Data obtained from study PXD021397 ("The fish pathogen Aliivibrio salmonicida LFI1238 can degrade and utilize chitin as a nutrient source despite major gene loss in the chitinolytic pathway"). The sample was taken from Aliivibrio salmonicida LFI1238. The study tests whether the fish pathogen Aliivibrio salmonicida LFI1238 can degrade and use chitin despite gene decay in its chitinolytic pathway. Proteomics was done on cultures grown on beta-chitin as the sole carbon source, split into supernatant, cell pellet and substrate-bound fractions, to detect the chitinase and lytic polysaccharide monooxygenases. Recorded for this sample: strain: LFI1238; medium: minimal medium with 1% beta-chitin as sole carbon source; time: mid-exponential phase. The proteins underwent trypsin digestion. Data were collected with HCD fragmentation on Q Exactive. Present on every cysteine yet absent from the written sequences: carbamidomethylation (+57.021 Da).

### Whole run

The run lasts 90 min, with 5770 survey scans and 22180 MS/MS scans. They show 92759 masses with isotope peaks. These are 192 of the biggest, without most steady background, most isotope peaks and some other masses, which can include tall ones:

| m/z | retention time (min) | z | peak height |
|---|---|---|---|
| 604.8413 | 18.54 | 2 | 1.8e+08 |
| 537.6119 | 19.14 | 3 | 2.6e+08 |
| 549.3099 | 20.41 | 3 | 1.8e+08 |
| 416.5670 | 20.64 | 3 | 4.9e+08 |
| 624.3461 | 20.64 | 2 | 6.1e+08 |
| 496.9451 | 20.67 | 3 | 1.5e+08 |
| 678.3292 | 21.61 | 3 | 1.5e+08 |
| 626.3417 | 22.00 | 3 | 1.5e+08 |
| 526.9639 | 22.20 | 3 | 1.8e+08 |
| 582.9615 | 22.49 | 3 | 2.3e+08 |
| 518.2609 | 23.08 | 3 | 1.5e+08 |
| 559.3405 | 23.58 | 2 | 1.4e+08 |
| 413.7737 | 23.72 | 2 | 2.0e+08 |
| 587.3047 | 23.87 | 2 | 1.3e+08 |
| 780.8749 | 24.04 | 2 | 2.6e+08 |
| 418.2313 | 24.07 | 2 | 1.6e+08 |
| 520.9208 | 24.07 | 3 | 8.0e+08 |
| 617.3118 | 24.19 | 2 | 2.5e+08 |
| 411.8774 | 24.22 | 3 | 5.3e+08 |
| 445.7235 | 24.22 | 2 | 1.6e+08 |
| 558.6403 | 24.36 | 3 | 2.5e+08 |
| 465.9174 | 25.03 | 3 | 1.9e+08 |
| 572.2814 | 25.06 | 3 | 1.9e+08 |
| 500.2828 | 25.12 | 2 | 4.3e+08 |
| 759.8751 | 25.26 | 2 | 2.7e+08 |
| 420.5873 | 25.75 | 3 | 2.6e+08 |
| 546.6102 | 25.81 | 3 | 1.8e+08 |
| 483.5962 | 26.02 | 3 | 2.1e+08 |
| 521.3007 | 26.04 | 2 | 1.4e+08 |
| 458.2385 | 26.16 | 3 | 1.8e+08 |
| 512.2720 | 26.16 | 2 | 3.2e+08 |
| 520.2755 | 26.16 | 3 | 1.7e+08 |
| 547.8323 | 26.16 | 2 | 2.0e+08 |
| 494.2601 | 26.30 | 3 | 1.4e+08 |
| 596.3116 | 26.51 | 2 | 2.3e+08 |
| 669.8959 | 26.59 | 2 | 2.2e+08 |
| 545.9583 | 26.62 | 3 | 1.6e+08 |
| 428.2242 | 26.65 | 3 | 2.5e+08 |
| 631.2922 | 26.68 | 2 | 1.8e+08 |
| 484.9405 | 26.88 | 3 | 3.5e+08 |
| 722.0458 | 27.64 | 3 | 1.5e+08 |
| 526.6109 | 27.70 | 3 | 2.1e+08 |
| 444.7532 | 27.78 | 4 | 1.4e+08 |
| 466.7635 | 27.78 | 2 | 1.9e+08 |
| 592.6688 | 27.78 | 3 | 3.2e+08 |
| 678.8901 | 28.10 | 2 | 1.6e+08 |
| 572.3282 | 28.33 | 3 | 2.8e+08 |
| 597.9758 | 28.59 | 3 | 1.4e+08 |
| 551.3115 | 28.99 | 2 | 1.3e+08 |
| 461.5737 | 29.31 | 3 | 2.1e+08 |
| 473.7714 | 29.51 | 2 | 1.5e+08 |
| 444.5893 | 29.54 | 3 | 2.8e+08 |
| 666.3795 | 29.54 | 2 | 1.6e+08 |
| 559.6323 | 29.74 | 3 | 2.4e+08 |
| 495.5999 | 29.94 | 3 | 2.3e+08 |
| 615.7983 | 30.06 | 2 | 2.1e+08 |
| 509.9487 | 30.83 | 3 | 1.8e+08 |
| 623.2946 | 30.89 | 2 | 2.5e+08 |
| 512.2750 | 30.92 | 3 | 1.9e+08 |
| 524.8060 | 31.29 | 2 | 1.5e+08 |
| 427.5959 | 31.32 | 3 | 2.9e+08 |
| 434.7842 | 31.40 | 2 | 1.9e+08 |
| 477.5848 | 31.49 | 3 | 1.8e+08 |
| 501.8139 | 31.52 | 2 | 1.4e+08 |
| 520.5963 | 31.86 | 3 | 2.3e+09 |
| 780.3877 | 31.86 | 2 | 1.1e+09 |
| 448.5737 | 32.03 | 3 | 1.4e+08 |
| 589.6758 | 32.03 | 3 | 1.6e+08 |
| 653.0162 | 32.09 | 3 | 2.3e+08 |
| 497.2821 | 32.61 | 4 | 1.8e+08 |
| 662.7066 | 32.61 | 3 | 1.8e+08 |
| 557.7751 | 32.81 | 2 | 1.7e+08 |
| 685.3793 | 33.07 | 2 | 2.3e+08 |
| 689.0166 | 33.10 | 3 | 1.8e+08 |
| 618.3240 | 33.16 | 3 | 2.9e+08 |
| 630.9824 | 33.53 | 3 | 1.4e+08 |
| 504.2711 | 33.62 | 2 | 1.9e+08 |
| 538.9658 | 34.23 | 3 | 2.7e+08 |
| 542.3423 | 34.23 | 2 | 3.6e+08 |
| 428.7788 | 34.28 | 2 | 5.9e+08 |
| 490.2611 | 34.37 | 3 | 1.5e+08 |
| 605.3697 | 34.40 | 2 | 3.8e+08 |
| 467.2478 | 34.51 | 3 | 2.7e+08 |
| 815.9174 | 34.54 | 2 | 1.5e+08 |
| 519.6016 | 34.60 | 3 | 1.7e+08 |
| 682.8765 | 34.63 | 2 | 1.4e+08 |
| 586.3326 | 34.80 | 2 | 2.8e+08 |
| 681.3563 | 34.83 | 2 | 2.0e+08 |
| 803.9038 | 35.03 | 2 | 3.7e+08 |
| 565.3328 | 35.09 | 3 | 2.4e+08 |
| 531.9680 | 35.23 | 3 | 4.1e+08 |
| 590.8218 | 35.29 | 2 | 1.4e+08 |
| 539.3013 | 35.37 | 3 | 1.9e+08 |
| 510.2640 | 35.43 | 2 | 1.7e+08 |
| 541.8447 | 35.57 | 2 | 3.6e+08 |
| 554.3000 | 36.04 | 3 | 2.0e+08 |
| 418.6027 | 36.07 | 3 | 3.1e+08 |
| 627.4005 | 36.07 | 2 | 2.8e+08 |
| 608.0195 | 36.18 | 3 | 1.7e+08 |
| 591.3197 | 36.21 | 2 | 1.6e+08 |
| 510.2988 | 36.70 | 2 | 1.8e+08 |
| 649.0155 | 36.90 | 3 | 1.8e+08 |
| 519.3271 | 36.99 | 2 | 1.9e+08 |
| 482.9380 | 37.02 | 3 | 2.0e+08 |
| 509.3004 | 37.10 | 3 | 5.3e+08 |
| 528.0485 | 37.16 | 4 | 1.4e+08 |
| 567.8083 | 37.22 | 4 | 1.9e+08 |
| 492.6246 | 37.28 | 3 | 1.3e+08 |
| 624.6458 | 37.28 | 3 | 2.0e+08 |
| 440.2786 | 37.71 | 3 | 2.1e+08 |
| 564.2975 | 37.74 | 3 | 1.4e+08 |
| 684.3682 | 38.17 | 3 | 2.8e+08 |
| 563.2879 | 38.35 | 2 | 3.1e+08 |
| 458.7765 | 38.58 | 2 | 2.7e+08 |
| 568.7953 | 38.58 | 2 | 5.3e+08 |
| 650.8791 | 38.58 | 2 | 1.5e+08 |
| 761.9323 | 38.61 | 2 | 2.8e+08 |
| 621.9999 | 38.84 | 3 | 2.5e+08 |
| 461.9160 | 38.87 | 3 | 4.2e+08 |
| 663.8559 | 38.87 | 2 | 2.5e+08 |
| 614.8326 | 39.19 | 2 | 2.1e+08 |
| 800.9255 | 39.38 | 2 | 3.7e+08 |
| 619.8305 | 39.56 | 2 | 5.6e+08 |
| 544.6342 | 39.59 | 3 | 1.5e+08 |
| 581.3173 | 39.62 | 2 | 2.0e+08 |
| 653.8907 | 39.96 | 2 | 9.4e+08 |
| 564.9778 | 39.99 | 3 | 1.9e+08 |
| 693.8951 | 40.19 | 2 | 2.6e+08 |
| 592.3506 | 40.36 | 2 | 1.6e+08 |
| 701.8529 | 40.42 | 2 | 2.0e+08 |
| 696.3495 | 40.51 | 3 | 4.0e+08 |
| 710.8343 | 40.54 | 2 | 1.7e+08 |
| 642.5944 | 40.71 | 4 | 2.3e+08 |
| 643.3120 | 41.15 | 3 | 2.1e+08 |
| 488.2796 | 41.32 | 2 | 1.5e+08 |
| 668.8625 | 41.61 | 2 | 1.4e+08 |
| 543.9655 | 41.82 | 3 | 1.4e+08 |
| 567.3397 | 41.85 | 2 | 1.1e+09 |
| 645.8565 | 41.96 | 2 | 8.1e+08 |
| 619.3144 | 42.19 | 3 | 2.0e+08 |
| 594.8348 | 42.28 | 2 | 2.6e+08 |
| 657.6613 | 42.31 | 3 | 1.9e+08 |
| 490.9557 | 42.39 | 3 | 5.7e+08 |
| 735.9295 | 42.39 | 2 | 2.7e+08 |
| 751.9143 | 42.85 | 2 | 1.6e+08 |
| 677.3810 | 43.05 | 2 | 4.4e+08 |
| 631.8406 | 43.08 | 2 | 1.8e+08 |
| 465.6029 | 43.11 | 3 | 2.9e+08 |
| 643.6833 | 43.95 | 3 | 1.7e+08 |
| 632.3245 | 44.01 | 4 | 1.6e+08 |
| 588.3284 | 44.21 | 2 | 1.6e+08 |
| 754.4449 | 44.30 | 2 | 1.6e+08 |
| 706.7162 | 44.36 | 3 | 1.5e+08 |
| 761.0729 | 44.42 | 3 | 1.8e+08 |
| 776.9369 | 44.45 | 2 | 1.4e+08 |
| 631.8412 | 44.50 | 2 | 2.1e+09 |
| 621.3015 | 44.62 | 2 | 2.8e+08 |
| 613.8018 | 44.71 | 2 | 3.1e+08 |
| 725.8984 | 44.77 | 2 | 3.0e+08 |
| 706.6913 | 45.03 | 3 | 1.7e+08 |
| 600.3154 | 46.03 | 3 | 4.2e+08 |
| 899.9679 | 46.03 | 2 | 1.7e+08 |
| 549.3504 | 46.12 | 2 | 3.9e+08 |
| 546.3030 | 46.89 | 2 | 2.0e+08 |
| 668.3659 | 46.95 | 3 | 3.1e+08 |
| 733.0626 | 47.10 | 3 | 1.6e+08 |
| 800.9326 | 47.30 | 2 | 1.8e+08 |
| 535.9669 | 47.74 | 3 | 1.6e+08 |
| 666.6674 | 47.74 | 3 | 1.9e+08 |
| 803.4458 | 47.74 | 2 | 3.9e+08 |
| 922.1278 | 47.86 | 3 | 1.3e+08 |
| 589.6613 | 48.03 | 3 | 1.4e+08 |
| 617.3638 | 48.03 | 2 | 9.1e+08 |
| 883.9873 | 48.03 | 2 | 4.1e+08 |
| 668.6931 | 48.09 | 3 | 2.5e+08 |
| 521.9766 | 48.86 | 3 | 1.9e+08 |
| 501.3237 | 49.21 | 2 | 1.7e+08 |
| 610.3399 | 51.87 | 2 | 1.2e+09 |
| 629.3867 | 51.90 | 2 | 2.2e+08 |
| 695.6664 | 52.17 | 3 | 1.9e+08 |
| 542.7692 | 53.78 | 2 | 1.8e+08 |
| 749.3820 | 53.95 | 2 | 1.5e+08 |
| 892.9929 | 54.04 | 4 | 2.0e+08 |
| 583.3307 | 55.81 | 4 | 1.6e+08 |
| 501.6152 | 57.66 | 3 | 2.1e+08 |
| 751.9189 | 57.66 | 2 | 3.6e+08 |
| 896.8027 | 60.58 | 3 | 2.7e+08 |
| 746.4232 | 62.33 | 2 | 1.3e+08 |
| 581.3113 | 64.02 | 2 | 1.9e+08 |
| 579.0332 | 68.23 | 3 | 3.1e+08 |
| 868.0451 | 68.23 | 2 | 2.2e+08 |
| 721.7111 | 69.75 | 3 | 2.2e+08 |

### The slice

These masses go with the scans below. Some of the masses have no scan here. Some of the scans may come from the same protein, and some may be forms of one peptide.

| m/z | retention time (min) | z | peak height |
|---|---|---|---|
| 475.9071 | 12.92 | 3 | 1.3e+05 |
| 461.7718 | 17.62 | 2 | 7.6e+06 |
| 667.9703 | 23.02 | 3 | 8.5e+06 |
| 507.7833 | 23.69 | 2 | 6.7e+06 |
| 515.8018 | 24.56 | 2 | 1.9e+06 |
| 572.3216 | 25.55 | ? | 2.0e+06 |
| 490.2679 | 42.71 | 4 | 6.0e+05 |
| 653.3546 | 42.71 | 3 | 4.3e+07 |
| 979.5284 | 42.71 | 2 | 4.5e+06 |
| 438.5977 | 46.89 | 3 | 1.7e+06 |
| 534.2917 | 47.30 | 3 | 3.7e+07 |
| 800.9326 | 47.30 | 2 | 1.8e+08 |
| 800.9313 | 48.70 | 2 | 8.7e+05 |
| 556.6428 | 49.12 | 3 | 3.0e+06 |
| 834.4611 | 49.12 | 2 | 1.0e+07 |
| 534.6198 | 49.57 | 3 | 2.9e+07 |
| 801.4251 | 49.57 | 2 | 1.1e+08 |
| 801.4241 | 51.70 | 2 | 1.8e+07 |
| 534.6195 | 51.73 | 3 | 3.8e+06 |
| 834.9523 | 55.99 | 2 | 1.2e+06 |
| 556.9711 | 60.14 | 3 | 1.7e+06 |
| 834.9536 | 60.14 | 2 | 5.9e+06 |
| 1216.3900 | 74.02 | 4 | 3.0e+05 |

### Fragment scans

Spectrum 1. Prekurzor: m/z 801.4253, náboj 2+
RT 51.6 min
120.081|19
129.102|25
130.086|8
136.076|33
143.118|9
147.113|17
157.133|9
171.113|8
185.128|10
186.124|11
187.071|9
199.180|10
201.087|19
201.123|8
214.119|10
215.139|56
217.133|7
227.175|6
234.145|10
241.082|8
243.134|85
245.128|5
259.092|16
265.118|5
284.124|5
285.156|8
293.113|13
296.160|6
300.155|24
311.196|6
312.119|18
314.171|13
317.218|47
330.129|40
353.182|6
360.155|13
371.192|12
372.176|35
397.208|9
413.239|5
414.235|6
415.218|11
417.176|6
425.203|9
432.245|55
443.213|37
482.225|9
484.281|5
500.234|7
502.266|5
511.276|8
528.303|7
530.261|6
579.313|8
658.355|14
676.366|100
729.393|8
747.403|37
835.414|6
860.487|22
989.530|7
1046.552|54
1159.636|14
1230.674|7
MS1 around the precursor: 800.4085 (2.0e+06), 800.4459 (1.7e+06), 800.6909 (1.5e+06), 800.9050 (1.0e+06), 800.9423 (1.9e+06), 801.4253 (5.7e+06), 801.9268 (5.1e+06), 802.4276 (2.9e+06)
Interpretation: IEEALGELAPFN[Deamidated]GLK, 0.99
Source protein: Enolase (eno, B6EKL8)
Peak identities:
ion	m/z
y(1)	147.113
y(3)	317.218
y(4)	432.245
y(5)	579.313
y(6)	676.366
y(7)	747.403
y(8)	860.487
y(9)	989.530
y(10)	1046.552
y(11)	1159.636
y(12)	1230.674
b(2)	243.134
b(3)	372.176
b(4)	443.213
y(1)-H2O	129.102
y(1)-NH3	130.086
y(4)-H2O	414.235
y(4)-NH3	415.218
b(4)-H2O	425.203
a(2)	215.139
LG-CO internal	143.118
AL-CO internal	157.133
LG internal	171.113
AL internal	185.128
GE internal	187.071
EA internal	201.087
PF-CO internal	217.133
EE-H2O internal	241.082
PF internal	245.128
EE internal	259.092
EAL-H2O internal	296.160
LGE internal	300.155
EEA-H2O internal	312.119
EAL internal	314.171
EEA internal	330.129
PFN[Deamidated] internal	360.155
EALG internal	371.192
LGEL internal	413.239
PFN[Deamidated]G internal	417.176
PFN[Deamidated]GL internal	530.261
imm F	120.081

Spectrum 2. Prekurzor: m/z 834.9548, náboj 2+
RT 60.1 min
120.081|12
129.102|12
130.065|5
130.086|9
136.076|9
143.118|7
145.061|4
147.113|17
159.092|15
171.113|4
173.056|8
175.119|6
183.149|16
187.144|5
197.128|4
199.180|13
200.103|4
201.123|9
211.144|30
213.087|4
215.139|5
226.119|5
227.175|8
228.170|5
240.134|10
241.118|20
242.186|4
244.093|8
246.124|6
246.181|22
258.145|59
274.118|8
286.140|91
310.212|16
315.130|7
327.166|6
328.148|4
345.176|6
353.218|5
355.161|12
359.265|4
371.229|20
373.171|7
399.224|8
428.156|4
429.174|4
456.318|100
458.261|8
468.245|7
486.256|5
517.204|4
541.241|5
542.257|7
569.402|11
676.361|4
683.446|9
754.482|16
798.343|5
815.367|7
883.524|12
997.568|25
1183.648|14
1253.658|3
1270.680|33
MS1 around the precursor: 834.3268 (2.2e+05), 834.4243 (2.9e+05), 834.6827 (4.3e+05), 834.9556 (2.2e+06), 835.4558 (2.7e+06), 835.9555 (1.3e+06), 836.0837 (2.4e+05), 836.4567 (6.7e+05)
Interpretation: N[Deamidated]GLISWNEANLPLVK, 0.98
Source protein: Membrane protein (VSAL_I2803, B6EN69)
Peak identities:
ion	m/z
y(1)	147.113
y(2)	246.181
y(3)	359.265
y(4)	456.318
y(5)	569.402
y(6)	683.446
y(7)	754.482
y(8)	883.524
y(9)	997.568
y(10)	1183.648
y(11)	1270.680
b(2)	173.056
b(3)	286.140
b(4)	399.224
b(5)	486.256
y(1)-H2O	129.102
y(1)-NH3	130.086
y(2)-H2O	228.170
y(11)-NH3	1253.658
b(5)-H2O	468.245
a(2)	145.061
a(3)	258.145
a(4)	371.229
a(5)	458.261
GL-CO internal	143.118
GL internal	171.113
LP-CO internal	183.149
LI-CO internal	199.180
IS internal	201.123
LP internal	211.144
LI internal	227.175
NE internal	244.093
SW-CO internal	246.124
SW internal	274.118
PLV internal	310.212
NEA internal	315.130
NEAN internal	429.174
SWNE internal	517.204
imm W	159.092

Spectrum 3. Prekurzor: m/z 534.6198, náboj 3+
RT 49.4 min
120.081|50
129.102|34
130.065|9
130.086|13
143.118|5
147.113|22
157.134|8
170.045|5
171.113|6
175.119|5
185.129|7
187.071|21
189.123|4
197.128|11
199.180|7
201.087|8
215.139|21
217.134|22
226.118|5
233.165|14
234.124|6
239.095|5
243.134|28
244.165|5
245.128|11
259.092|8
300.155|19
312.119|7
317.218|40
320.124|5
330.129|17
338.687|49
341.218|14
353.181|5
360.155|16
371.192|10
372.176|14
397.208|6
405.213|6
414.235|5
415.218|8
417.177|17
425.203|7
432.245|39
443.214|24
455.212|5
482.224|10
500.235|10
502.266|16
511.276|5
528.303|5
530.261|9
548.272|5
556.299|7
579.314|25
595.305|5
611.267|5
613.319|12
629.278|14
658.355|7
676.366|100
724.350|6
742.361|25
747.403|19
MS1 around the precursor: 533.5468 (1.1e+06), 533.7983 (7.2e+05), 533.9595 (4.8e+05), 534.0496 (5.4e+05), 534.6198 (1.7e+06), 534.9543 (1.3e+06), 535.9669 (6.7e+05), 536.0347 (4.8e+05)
The same neutral mass as scan 1, in a different charge state, but 2 min earlier. The peaks in common include that scan's b(3), b(4), y(1), y(3), y(4), y(5), y(6) and y(7).
Interpretation: IEEALGELAPFN[Deamidated]GLK, 0.99
Source protein: Enolase (eno, B6EKL8)
Peak identities:
ion	m/z
y(1)	147.113
y(3)	317.218
y(4)	432.245
y(5)	579.314
y(6)	676.366
y(6)++	338.687
y(7)	747.403
b(2)	243.134
b(3)	372.176
b(4)	443.214
b(5)	556.299
b(6)	613.319
b(7)	742.361
y(1)-H2O	129.102
y(1)-NH3	130.086
y(4)-H2O	414.235
y(4)-NH3	415.218
b(4)-H2O	425.203
b(6)-H2O	595.305
b(7)-H2O	724.350
a(2)	215.139
a(5)	528.303
LG-CO internal	143.118
AL-CO internal	157.134
LG internal	171.113
AL internal	185.129
GE internal	187.071
EA internal	201.087
PF-CO internal	217.134
PF internal	245.128
EE internal	259.092
LGE internal	300.155
EEA-H2O internal	312.119
FN[Deamidated]G internal	320.124
EEA internal	330.129
PFN[Deamidated] internal	360.155
EALG internal	371.192
PFN[Deamidated]G internal	417.177
PFN[Deamidated]GL internal	530.261
imm F	120.081

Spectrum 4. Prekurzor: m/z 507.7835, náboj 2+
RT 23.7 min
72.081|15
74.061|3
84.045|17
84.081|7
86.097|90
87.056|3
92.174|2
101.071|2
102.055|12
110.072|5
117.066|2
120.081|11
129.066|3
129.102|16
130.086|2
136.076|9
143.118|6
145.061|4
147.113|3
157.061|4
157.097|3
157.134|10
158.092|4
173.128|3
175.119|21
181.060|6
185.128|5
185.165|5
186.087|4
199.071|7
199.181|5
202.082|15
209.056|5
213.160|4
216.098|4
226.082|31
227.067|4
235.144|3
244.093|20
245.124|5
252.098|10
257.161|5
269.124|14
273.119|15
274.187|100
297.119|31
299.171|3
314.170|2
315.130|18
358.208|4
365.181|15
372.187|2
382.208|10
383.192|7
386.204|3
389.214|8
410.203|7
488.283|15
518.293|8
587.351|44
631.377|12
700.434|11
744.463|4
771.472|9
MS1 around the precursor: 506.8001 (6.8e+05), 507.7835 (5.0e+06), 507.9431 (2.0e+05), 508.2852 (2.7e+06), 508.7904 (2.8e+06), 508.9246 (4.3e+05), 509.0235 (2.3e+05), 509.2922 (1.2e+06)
Interpretation: ENAIVVDVR, 0.99
Source protein: Membrane protein (VSAL_I2803, B6EN69)
Peak identities:
ion	m/z
y(1)	175.119
y(2)	274.187
y(3)	389.214
y(4)	488.283
y(5)	587.351
y(6)	700.434
y(7)	771.472
b(2)	244.093
b(3)	315.130
y(1)-NH3	158.092
y(2)-NH3	257.161
y(3)-NH3	372.187
b(2)-H2O	226.082
b(2)-NH3	227.067
b(3)-H2O	297.119
b(4)-H2O	410.203
a(1)	102.055
a(2)	216.098
AI-CO internal	157.134
AI internal	185.128
IV-CO internal	185.165
NA internal	186.087
IV internal	213.160
NAI internal	299.171
VVD internal	314.170
imm V	72.081
imm E-H2O	84.045
imm L/I	86.097
imm N	87.056

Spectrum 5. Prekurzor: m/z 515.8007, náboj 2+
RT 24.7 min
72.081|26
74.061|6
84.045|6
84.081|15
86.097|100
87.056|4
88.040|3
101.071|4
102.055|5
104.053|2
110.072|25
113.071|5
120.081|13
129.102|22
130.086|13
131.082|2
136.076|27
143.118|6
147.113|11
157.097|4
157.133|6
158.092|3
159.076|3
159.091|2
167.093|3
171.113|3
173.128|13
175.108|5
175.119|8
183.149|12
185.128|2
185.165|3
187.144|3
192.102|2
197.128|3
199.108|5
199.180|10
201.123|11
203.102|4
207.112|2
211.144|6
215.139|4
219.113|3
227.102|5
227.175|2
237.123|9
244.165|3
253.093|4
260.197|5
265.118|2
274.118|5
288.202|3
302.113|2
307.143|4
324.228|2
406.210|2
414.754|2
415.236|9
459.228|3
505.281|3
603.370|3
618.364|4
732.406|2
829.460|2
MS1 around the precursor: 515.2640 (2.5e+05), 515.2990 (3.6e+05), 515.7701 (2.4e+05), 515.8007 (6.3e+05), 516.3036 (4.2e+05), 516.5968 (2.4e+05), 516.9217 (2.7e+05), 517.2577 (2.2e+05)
Interpretation: TTPIIVVCK, 0.99
Source protein: Membrane protein (VSAL_I2803, B6EN69)
Peak identities:
ion	m/z
y(1)	147.113
y(2)	307.143
y(3)	406.210
y(4)	505.281
y(5)	618.364
y(7)++	414.754
b(2)	203.102
y(1)-H2O	129.102
y(1)-NH3	130.086
a(1)	74.061
a(2)	175.108
PII internal	324.228
imm V	72.081
imm K-NH3	84.081
imm L/I	86.097

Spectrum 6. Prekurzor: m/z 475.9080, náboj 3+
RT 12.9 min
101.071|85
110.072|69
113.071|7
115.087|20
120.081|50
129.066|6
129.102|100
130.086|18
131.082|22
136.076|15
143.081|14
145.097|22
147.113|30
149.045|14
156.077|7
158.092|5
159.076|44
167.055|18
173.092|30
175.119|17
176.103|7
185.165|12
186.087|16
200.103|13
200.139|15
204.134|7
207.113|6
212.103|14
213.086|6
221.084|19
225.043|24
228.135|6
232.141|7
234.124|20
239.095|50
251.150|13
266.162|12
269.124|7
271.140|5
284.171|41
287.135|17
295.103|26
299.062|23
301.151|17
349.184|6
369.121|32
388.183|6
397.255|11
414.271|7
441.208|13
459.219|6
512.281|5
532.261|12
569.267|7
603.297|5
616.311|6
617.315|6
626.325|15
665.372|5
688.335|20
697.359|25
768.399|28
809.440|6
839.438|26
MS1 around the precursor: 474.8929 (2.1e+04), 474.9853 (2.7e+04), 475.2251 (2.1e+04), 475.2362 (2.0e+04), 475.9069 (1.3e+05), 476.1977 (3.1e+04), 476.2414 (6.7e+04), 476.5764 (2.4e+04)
Interpretation: TGQTAQAAANDLHK, 0.99
Source protein: Membrane protein (VSAL_I2803, B6EN69)
Peak identities:
ion	m/z
y(1)	147.113
y(2)	284.171
y(3)	397.255
y(4)	512.281
y(5)	626.325
y(6)	697.359
y(6)++	349.184
y(7)	768.399
y(8)	839.438
b(2)	159.076
b(3)	287.135
b(4)	388.183
b(5)	459.219
y(1)-H2O	129.102
y(1)-NH3	130.086
y(2)-H2O	266.162
b(3)-H2O	269.124
b(5)-H2O	441.208
b(6)-H2O	569.267
a(2)	131.082
AQA internal	271.140
QTA internal	301.151
imm Q	101.071
imm H	110.072

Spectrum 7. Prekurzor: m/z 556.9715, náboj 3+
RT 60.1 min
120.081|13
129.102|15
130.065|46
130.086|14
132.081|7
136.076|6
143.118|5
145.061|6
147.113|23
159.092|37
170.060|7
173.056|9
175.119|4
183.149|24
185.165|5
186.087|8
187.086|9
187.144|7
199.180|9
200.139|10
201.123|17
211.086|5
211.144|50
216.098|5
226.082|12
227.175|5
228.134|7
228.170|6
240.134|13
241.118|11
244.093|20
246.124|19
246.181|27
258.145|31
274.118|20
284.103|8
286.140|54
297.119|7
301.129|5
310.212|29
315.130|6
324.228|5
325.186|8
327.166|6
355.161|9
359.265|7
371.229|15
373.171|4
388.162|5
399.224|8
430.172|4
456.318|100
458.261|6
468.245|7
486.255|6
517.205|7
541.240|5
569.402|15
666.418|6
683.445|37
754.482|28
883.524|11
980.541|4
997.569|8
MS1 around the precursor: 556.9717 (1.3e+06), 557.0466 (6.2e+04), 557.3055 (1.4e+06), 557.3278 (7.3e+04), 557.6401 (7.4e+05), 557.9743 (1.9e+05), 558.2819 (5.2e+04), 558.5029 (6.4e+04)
Same neutral mass as scan 2, in a different charge state and at about the same time. The peaks in common include scan 2's y(2), y(3), y(4), y(5), y(6), y(7), y(8) and y(9).
Interpretation: N[Deamidated]GLISWNEANLPLVK, 0.98
Source protein: Membrane protein (VSAL_I2803, B6EN69)
Peak identities:
ion	m/z
y(1)	147.113
y(2)	246.181
y(3)	359.265
y(4)	456.318
y(5)	569.402
y(6)	683.445
y(7)	754.482
y(8)	883.524
y(9)	997.569
b(2)	173.056
b(3)	286.140
b(4)	399.224
b(5)	486.255
y(1)-H2O	129.102
y(1)-NH3	130.086
y(2)-H2O	228.170
y(6)-NH3	666.418
y(9)-NH3	980.541
b(5)-H2O	468.245
a(2)	145.061
a(3)	258.145
a(4)	371.229
a(5)	458.261
LP-CO internal	183.149
AN internal	186.087
LI-CO internal	199.180
NL-CO internal	200.139
IS internal	201.123
LP internal	211.144
NE-CO internal	216.098
NE-H2O internal	226.082
LI internal	227.175
NL internal	228.134
NE internal	244.093
SW-CO internal	246.124
SW internal	274.118
NEA-H2O internal	297.119
WN internal	301.129
PLV internal	310.212
NEA internal	315.130
LPL internal	324.228
NLP internal	325.186
SWN internal	388.162
WNE internal	430.172
SWNE internal	517.205
imm W	159.092

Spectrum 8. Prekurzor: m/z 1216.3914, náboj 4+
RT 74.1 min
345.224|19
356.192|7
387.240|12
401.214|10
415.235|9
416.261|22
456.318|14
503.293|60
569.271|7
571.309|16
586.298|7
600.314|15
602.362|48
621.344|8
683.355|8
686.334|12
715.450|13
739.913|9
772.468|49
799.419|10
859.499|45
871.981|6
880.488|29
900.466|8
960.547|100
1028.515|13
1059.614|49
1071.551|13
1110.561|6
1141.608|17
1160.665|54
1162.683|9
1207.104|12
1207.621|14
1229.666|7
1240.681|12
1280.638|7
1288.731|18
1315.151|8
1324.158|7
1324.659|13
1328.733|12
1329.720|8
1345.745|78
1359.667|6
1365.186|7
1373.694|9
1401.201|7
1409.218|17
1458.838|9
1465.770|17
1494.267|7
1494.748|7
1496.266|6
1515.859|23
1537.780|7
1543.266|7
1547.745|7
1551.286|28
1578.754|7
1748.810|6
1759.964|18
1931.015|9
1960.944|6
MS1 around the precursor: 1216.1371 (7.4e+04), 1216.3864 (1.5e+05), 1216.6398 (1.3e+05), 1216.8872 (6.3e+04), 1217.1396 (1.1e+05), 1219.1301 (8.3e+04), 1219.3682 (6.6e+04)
Interpretation: no reliable match

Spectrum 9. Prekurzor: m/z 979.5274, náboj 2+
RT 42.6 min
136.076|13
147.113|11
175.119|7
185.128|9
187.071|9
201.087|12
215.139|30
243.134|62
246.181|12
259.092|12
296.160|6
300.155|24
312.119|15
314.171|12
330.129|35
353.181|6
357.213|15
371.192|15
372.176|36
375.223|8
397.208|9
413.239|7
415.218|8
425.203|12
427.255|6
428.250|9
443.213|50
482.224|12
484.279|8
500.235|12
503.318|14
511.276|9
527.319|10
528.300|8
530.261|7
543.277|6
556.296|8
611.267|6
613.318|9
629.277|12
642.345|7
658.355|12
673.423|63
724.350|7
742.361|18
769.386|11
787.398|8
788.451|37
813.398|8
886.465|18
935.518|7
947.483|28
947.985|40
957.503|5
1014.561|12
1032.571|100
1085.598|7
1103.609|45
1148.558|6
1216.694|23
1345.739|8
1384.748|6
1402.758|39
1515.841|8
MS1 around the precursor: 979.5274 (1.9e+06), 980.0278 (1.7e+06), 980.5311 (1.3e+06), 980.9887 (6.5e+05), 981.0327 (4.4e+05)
Compared with scan 3, the neutral mass is about 356.20 Da heavier. Shared peaks include that scan's b(2), b(3), b(4), b(5), b(6), b(7) and y(1). Moved by the same mass: that scan's y(3) to 673.423 (y(6) here), y(4) to 788.451 (y(7) here), y(5) to 935.518 (y(8) here), y(6) to 1032.571 (y(9) here), y(7) to 1103.609 (y(10) here).
Interpretation: IEEALGELAPFN[Deamidated]GLKEVK, 0.99
Source protein: Enolase (eno, B6EKL8)
Peak identities:
ion	m/z
y(1)	147.113
y(2)	246.181
y(3)	375.223
y(4)	503.318
y(6)	673.423
y(7)	788.451
y(8)	935.518
y(9)	1032.571
y(10)	1103.609
y(11)	1216.694
y(12)	1345.739
y(13)	1402.758
y(14)	1515.841
b(2)	243.134
b(3)	372.176
b(4)	443.213
b(5)	556.296
b(6)	613.318
b(7)	742.361
y(3)-H2O	357.213
y(9)-H2O	1014.561
y(10)-H2O	1085.598
y(13)-H2O	1384.748
b(4)-H2O	425.203
b(7)-H2O	724.350
a(2)	215.139
a(4)	415.218
a(5)	528.300
AL internal	185.128
GE internal	187.071
EA internal	201.087
EE internal	259.092
EAL-H2O internal	296.160
LGE internal	300.155
EEA-H2O internal	312.119
EAL internal	314.171
EEA internal	330.129
EALG internal	371.192
LGEL internal	413.239
GLKE internal	428.250
PFN[Deamidated]GL internal	530.261
PFN[Deamidated]GLK internal	658.355

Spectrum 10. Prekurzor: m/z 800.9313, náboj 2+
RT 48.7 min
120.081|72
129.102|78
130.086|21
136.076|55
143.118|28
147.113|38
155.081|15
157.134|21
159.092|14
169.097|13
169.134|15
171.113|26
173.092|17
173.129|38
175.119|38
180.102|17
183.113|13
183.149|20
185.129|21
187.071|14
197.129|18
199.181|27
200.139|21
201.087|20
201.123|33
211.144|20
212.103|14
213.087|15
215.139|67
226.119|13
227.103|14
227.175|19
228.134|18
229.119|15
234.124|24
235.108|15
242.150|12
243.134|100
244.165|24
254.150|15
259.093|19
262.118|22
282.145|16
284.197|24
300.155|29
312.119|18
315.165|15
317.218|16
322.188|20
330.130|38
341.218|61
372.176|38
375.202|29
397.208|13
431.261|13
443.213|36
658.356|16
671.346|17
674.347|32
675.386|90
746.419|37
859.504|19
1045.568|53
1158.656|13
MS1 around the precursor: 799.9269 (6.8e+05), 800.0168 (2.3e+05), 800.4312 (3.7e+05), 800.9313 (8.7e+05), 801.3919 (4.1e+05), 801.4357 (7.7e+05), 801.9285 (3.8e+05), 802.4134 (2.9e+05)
Compared with scan 1, the neutral mass is about 0.99 Da lighter. Recurring here: scan 1's b(2), b(3), b(4), y(1) and y(3). Shifted by that mass: that scan's y(4) to 431.261, y(6) to 675.386, y(7) to 746.419, y(8) to 859.504, y(10) to 1045.568.
Interpretation: IEEALGELAPFNGLK, 0.99
Source protein: Enolase (eno, B6EKL8)
Peak identities:
ion	m/z
y(1)	147.113
y(3)	317.218
y(4)	431.261
y(6)	675.386
y(7)	746.419
y(8)	859.504
y(10)	1045.568
y(11)	1158.656
b(2)	243.134
b(3)	372.176
b(4)	443.213
y(1)-H2O	129.102
y(1)-NH3	130.086
y(6)-NH3	658.356
a(2)	215.139
ALG internal	242.150
LGE-H2O internal	282.145
LGE internal	300.155
EEA-H2O internal	312.119
EEA internal	330.130
imm F	120.081

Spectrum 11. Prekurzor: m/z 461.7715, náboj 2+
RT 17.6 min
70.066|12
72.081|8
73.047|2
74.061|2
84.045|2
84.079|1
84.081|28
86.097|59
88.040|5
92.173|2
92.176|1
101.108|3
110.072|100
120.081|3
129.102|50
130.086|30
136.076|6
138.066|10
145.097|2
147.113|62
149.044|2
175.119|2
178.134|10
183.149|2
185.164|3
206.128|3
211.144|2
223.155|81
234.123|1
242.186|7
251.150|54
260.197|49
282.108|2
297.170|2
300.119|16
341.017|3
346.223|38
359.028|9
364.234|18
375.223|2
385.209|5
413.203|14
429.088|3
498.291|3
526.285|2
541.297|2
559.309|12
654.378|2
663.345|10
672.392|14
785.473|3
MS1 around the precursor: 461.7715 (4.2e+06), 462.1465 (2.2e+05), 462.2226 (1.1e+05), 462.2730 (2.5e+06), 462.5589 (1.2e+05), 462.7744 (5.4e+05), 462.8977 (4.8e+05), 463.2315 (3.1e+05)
Interpretation: HILPSDIK, 0.99
Source protein: Membrane protein (VSAL_I2803, B6EN69)
Peak identities:
ion	m/z
y(1)	147.113
y(2)	260.197
y(3)	375.223
y(5)	559.309
y(6)	672.392
y(7)	785.473
b(2)	251.150
b(3)	364.234
b(6)	663.345
y(1)-H2O	129.102
y(1)-NH3	130.086
y(2)-H2O	242.186
y(5)-H2O	541.297
y(6)-H2O	654.378
b(3)-H2O	346.223
a(2)	223.155
LP-CO internal	183.149
LP internal	211.144
PSD-H2O internal	282.108
PSD internal	300.119
LPSD internal	413.203
imm P	70.066
imm K-NH3	84.081
imm L/I	86.097
imm D	88.040
imm K	101.108
imm H	110.072

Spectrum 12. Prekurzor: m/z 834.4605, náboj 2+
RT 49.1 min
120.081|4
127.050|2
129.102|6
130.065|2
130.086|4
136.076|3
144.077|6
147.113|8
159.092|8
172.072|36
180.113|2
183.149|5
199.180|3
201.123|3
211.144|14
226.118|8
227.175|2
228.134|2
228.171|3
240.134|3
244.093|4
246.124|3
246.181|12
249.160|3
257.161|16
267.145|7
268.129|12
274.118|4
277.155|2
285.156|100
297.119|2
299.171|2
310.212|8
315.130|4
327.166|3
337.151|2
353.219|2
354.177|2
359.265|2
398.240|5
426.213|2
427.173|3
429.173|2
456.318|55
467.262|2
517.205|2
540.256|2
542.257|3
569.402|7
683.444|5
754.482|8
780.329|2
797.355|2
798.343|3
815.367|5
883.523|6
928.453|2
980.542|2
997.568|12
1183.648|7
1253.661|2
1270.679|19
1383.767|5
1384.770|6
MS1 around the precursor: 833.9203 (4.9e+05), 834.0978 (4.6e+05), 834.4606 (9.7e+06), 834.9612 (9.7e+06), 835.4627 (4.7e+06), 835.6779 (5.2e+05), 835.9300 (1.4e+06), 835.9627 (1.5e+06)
Against scan 7, the neutral mass is about 0.99 Da lighter. Shared peaks include that scan's y(2), y(3), y(4), y(5), y(6), y(7), y(8) and y(9). Moved by the same mass: scan 7's b(2) to 172.072, b(3) to 285.156, b(4) to 398.240.
Interpretation: NGLISWNEANLPLVK, 0.99
Source protein: Membrane protein (VSAL_I2803, B6EN69)
Peak identities:
ion	m/z
y(1)	147.113
y(2)	246.181
y(3)	359.265
y(4)	456.318
y(5)	569.402
y(6)	683.444
y(7)	754.482
y(8)	883.523
y(9)	997.568
y(10)	1183.648
y(11)	1270.679
y(12)	1383.767
b(2)	172.072
b(3)	285.156
b(4)	398.240
y(1)-H2O	129.102
y(1)-NH3	130.086
y(2)-H2O	228.171
y(9)-NH3	980.542
y(11)-NH3	1253.661
b(3)-H2O	267.145
b(3)-NH3	268.129
b(5)-H2O	467.262
a(2)	144.077
a(3)	257.161
LP-CO internal	183.149
LI-CO internal	199.180
IS internal	201.123
LP internal	211.144
LI internal	227.175
NL internal	228.134
NE internal	244.093
SW-CO internal	246.124
SW internal	274.118
NEA-H2O internal	297.119
ANL internal	299.171
PLV internal	310.212
NEA internal	315.130
NEAN internal	429.173
SWNE internal	517.205
imm W	159.092
y(12) isotope	1384.770

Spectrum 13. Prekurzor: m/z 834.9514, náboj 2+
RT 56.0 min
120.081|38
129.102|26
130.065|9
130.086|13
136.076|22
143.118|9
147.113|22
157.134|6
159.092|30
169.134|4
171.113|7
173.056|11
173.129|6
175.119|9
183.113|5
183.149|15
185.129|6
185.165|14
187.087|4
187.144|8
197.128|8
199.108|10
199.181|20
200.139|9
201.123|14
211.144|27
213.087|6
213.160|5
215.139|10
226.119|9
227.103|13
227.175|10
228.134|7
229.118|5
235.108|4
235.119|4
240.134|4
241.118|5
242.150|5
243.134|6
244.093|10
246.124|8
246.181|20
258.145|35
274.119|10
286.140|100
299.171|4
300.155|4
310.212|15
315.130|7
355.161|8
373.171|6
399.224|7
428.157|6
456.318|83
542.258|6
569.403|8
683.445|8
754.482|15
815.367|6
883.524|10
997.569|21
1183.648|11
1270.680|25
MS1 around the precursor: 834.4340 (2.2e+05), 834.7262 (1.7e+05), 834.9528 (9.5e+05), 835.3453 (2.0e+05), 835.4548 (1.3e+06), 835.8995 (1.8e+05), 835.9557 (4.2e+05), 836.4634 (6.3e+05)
The same neutral mass as scan 7, in a different charge state, but 4 min earlier. Recurring here: scan 7's y(1), y(2), y(4), y(5), y(6), y(7), y(8) and y(9).
Interpretation: N[Deamidated]GLISWNEANLPLVK, 0.98
Source protein: Membrane protein (VSAL_I2803, B6EN69)
Peak identities:
ion	m/z
y(1)	147.113
y(2)	246.181
y(4)	456.318
y(5)	569.403
y(6)	683.445
y(7)	754.482
y(8)	883.524
y(9)	997.569
y(10)	1183.648
y(11)	1270.680
b(2)	173.056
b(3)	286.140
b(4)	399.224
y(1)-H2O	129.102
y(1)-NH3	130.086
a(3)	258.145
GL-CO internal	143.118
GL internal	171.113
IS-CO internal	173.129
IS-H2O internal	183.113
LP-CO internal	183.149
LV-CO internal	185.165
LI-CO internal	199.181
NL-CO internal	200.139
IS internal	201.123
LP internal	211.144
LV internal	213.160
LI internal	227.175
NL internal	228.134
NE internal	244.093
SW-CO internal	246.124
SW internal	274.119
ANL internal	299.171
PLV internal	310.212
NEA internal	315.130
imm W	159.092

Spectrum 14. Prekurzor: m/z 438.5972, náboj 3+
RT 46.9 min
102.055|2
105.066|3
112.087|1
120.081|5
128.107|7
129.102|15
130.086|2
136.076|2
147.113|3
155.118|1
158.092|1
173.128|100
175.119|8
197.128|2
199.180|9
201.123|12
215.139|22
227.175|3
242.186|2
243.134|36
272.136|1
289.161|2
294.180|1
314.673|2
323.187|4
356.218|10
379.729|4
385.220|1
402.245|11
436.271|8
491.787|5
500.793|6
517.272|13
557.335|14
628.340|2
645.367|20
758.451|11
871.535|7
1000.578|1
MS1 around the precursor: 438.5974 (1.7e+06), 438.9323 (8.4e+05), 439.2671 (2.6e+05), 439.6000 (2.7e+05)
Interpretation: SILELIKDLNR, 0.99
Source protein: D-methionine transport ATP-binding protein MetN (metN, B6EHZ2)
Peak identities:
ion	m/z
y(1)	175.119
y(2)	289.161
y(3)	402.245
y(4)	517.272
y(5)	645.367
y(5)++	323.187
y(6)	758.451
y(6)++	379.729
y(7)	871.535
y(7)++	436.271
y(8)	1000.578
y(8)++	500.793
y(9)++	557.335
b(2)	201.123
y(1)-NH3	158.092
y(2)-NH3	272.136
y(3)-NH3	385.220
y(5)-NH3	628.340
y(5)-NH3++	314.673
y(8)-H2O++	491.787
a(2)	173.128
IL-CO internal	199.180
LE-CO internal	215.139
IL internal	227.175
IK internal	242.186
LE internal	243.134
ILE internal	356.218
imm E	102.055
imm R-NH3	112.087

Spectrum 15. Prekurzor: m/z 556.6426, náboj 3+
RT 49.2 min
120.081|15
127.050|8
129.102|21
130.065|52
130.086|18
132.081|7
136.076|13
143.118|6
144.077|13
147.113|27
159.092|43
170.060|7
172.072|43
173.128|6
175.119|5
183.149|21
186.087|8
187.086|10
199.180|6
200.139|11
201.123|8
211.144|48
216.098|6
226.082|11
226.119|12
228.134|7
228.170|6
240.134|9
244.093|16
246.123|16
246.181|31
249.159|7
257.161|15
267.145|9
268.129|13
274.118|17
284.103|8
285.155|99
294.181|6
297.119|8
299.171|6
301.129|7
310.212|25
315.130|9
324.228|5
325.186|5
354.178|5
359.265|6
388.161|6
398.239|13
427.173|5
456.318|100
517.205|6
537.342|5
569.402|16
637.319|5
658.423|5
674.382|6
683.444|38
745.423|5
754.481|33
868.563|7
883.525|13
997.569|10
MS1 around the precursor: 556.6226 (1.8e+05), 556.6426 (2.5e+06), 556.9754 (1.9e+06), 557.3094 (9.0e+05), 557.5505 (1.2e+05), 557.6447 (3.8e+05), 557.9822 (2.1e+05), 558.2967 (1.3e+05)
The same neutral mass as scan 12, in a different charge state and at about the same time. Shared peaks include that scan's y(2), y(3), y(4), y(5), y(6), y(7), y(8) and y(9).
Interpretation: NGLISWNEANLPLVK, 0.99
Source protein: Membrane protein (VSAL_I2803, B6EN69)
Peak identities:
ion	m/z
y(1)	147.113
y(2)	246.181
y(3)	359.265
y(4)	456.318
y(5)	569.402
y(6)	683.444
y(7)	754.481
y(8)	883.525
y(9)	997.569
b(2)	172.072
b(3)	285.155
b(4)	398.239
y(1)-H2O	129.102
y(1)-NH3	130.086
y(2)-H2O	228.170
b(3)-H2O	267.145
b(3)-NH3	268.129
a(2)	144.077
a(3)	257.161
IS-CO internal	173.128
LP-CO internal	183.149
AN internal	186.087
NL-CO internal	200.139
IS internal	201.123
LP internal	211.144
NE-CO internal	216.098
NE-H2O internal	226.082
NL internal	228.134
NE internal	244.093
SW-CO internal	246.123
SW internal	274.118
NEA-H2O internal	297.119
ANL internal	299.171
WN internal	301.129
PLV internal	310.212
NEA internal	315.130
LPL internal	324.228
NLP internal	325.186
SWN internal	388.161
SWNE internal	517.205
imm W	159.092

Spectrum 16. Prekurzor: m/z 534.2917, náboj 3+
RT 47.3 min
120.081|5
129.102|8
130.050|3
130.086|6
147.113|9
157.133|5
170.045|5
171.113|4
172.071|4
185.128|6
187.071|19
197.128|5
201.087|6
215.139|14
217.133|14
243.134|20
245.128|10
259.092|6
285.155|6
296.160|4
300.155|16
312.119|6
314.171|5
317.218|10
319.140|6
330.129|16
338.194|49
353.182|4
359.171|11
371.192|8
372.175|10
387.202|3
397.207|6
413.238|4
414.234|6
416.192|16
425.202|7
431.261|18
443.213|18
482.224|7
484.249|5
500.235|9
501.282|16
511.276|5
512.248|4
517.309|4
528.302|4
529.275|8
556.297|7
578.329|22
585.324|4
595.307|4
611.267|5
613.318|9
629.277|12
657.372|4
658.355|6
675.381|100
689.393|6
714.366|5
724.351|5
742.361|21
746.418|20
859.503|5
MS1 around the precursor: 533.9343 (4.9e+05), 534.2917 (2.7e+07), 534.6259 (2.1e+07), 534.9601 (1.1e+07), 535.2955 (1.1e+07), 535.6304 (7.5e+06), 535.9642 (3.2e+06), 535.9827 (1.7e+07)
The same neutral mass as scan 10, in a different charge state. Shared peaks include scan 10's b(3), b(4), y(1), y(3), y(4), y(6), y(7) and y(8).
Interpretation: IEEALGELAPFNGLK, 0.99
Source protein: Enolase (eno, B6EKL8)
Peak identities:
ion	m/z
y(1)	147.113
y(3)	317.218
y(4)	431.261
y(5)	578.329
y(6)	675.381
y(6)++	338.194
y(7)	746.418
y(8)	859.503
b(2)	243.134
b(3)	372.175
b(4)	443.213
b(5)	556.297
b(6)	613.318
b(7)	742.361
y(1)-H2O	129.102
y(1)-NH3	130.086
y(4)-NH3	414.234
y(6)-NH3	658.355
b(4)-H2O	425.202
b(6)-H2O	595.307
b(7)-H2O	724.351
a(2)	215.139
a(5)	528.302
a(6)	585.324
a(7)	714.366
AL-CO internal	157.133
LG internal	171.113
NG internal	172.071
AL internal	185.128
GE internal	187.071
EA internal	201.087
PF-CO internal	217.133
PF internal	245.128
EE internal	259.092
NGL internal	285.155
EAL-H2O internal	296.160
LGE internal	300.155
EEA-H2O internal	312.119
EAL internal	314.171
FNG internal	319.140
EEA internal	330.129
PFN internal	359.171
EALG internal	371.192
LGEL internal	413.238
PFNG internal	416.192
PFNGL internal	529.275
imm F	120.081

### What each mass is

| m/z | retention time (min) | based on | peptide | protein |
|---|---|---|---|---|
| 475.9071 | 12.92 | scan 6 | TGQTAQAAANDLHK | Membrane protein (B6EN69) |
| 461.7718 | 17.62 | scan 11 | HILPSDIK | Membrane protein (B6EN69) |
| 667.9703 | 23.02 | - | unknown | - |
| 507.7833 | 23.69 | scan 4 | ENAIVVDVR | Membrane protein (B6EN69) |
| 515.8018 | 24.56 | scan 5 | TTPIIVVCK | Membrane protein (B6EN69) |
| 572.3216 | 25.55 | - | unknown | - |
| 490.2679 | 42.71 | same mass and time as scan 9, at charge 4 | IEEALGELAPFN[Deamidated]GLKEVK | eno |
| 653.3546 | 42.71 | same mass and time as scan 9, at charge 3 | IEEALGELAPFN[Deamidated]GLKEVK | eno |
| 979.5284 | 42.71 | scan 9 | IEEALGELAPFN[Deamidated]GLKEVK | eno |
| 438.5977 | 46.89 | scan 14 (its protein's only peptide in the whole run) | SILELIKDLNR | metN (rests on one peptide) |
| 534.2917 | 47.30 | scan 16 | IEEALGELAPFNGLK | eno |
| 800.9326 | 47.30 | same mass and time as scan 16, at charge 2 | IEEALGELAPFNGLK | eno |
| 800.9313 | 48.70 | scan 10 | IEEALGELAPFNGLK | eno |
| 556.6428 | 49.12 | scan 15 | NGLISWNEANLPLVK | Membrane protein (B6EN69) |
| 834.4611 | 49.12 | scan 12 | NGLISWNEANLPLVK | Membrane protein (B6EN69) |
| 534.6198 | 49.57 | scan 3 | IEEALGELAPFN[Deamidated]GLK | eno |
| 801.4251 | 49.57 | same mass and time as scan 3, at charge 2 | IEEALGELAPFN[Deamidated]GLK | eno |
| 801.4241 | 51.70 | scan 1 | IEEALGELAPFN[Deamidated]GLK | eno |
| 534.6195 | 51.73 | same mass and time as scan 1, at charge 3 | IEEALGELAPFN[Deamidated]GLK | eno |
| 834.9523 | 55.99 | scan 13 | N[Deamidated]GLISWNEANLPLVK | Membrane protein (B6EN69) |
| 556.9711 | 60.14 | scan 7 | N[Deamidated]GLISWNEANLPLVK | Membrane protein (B6EN69) |
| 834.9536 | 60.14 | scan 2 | N[Deamidated]GLISWNEANLPLVK | Membrane protein (B6EN69) |
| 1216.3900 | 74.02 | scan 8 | unknown | - |

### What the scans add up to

- Scans 1, 3, 9, 10 and 16: 2 peptides of Enolase (eno, B6EKL8). These scans cover residues 413-430 of its 432 residues.
- Scans 2, 4, 5, 6, 7, 11, 12, 13 and 15: 5 peptides of Membrane protein (VSAL_I2803, B6EN69). These scans cover residues 53-61, 76-83, 95-117 and 128-142 of its 145 residues.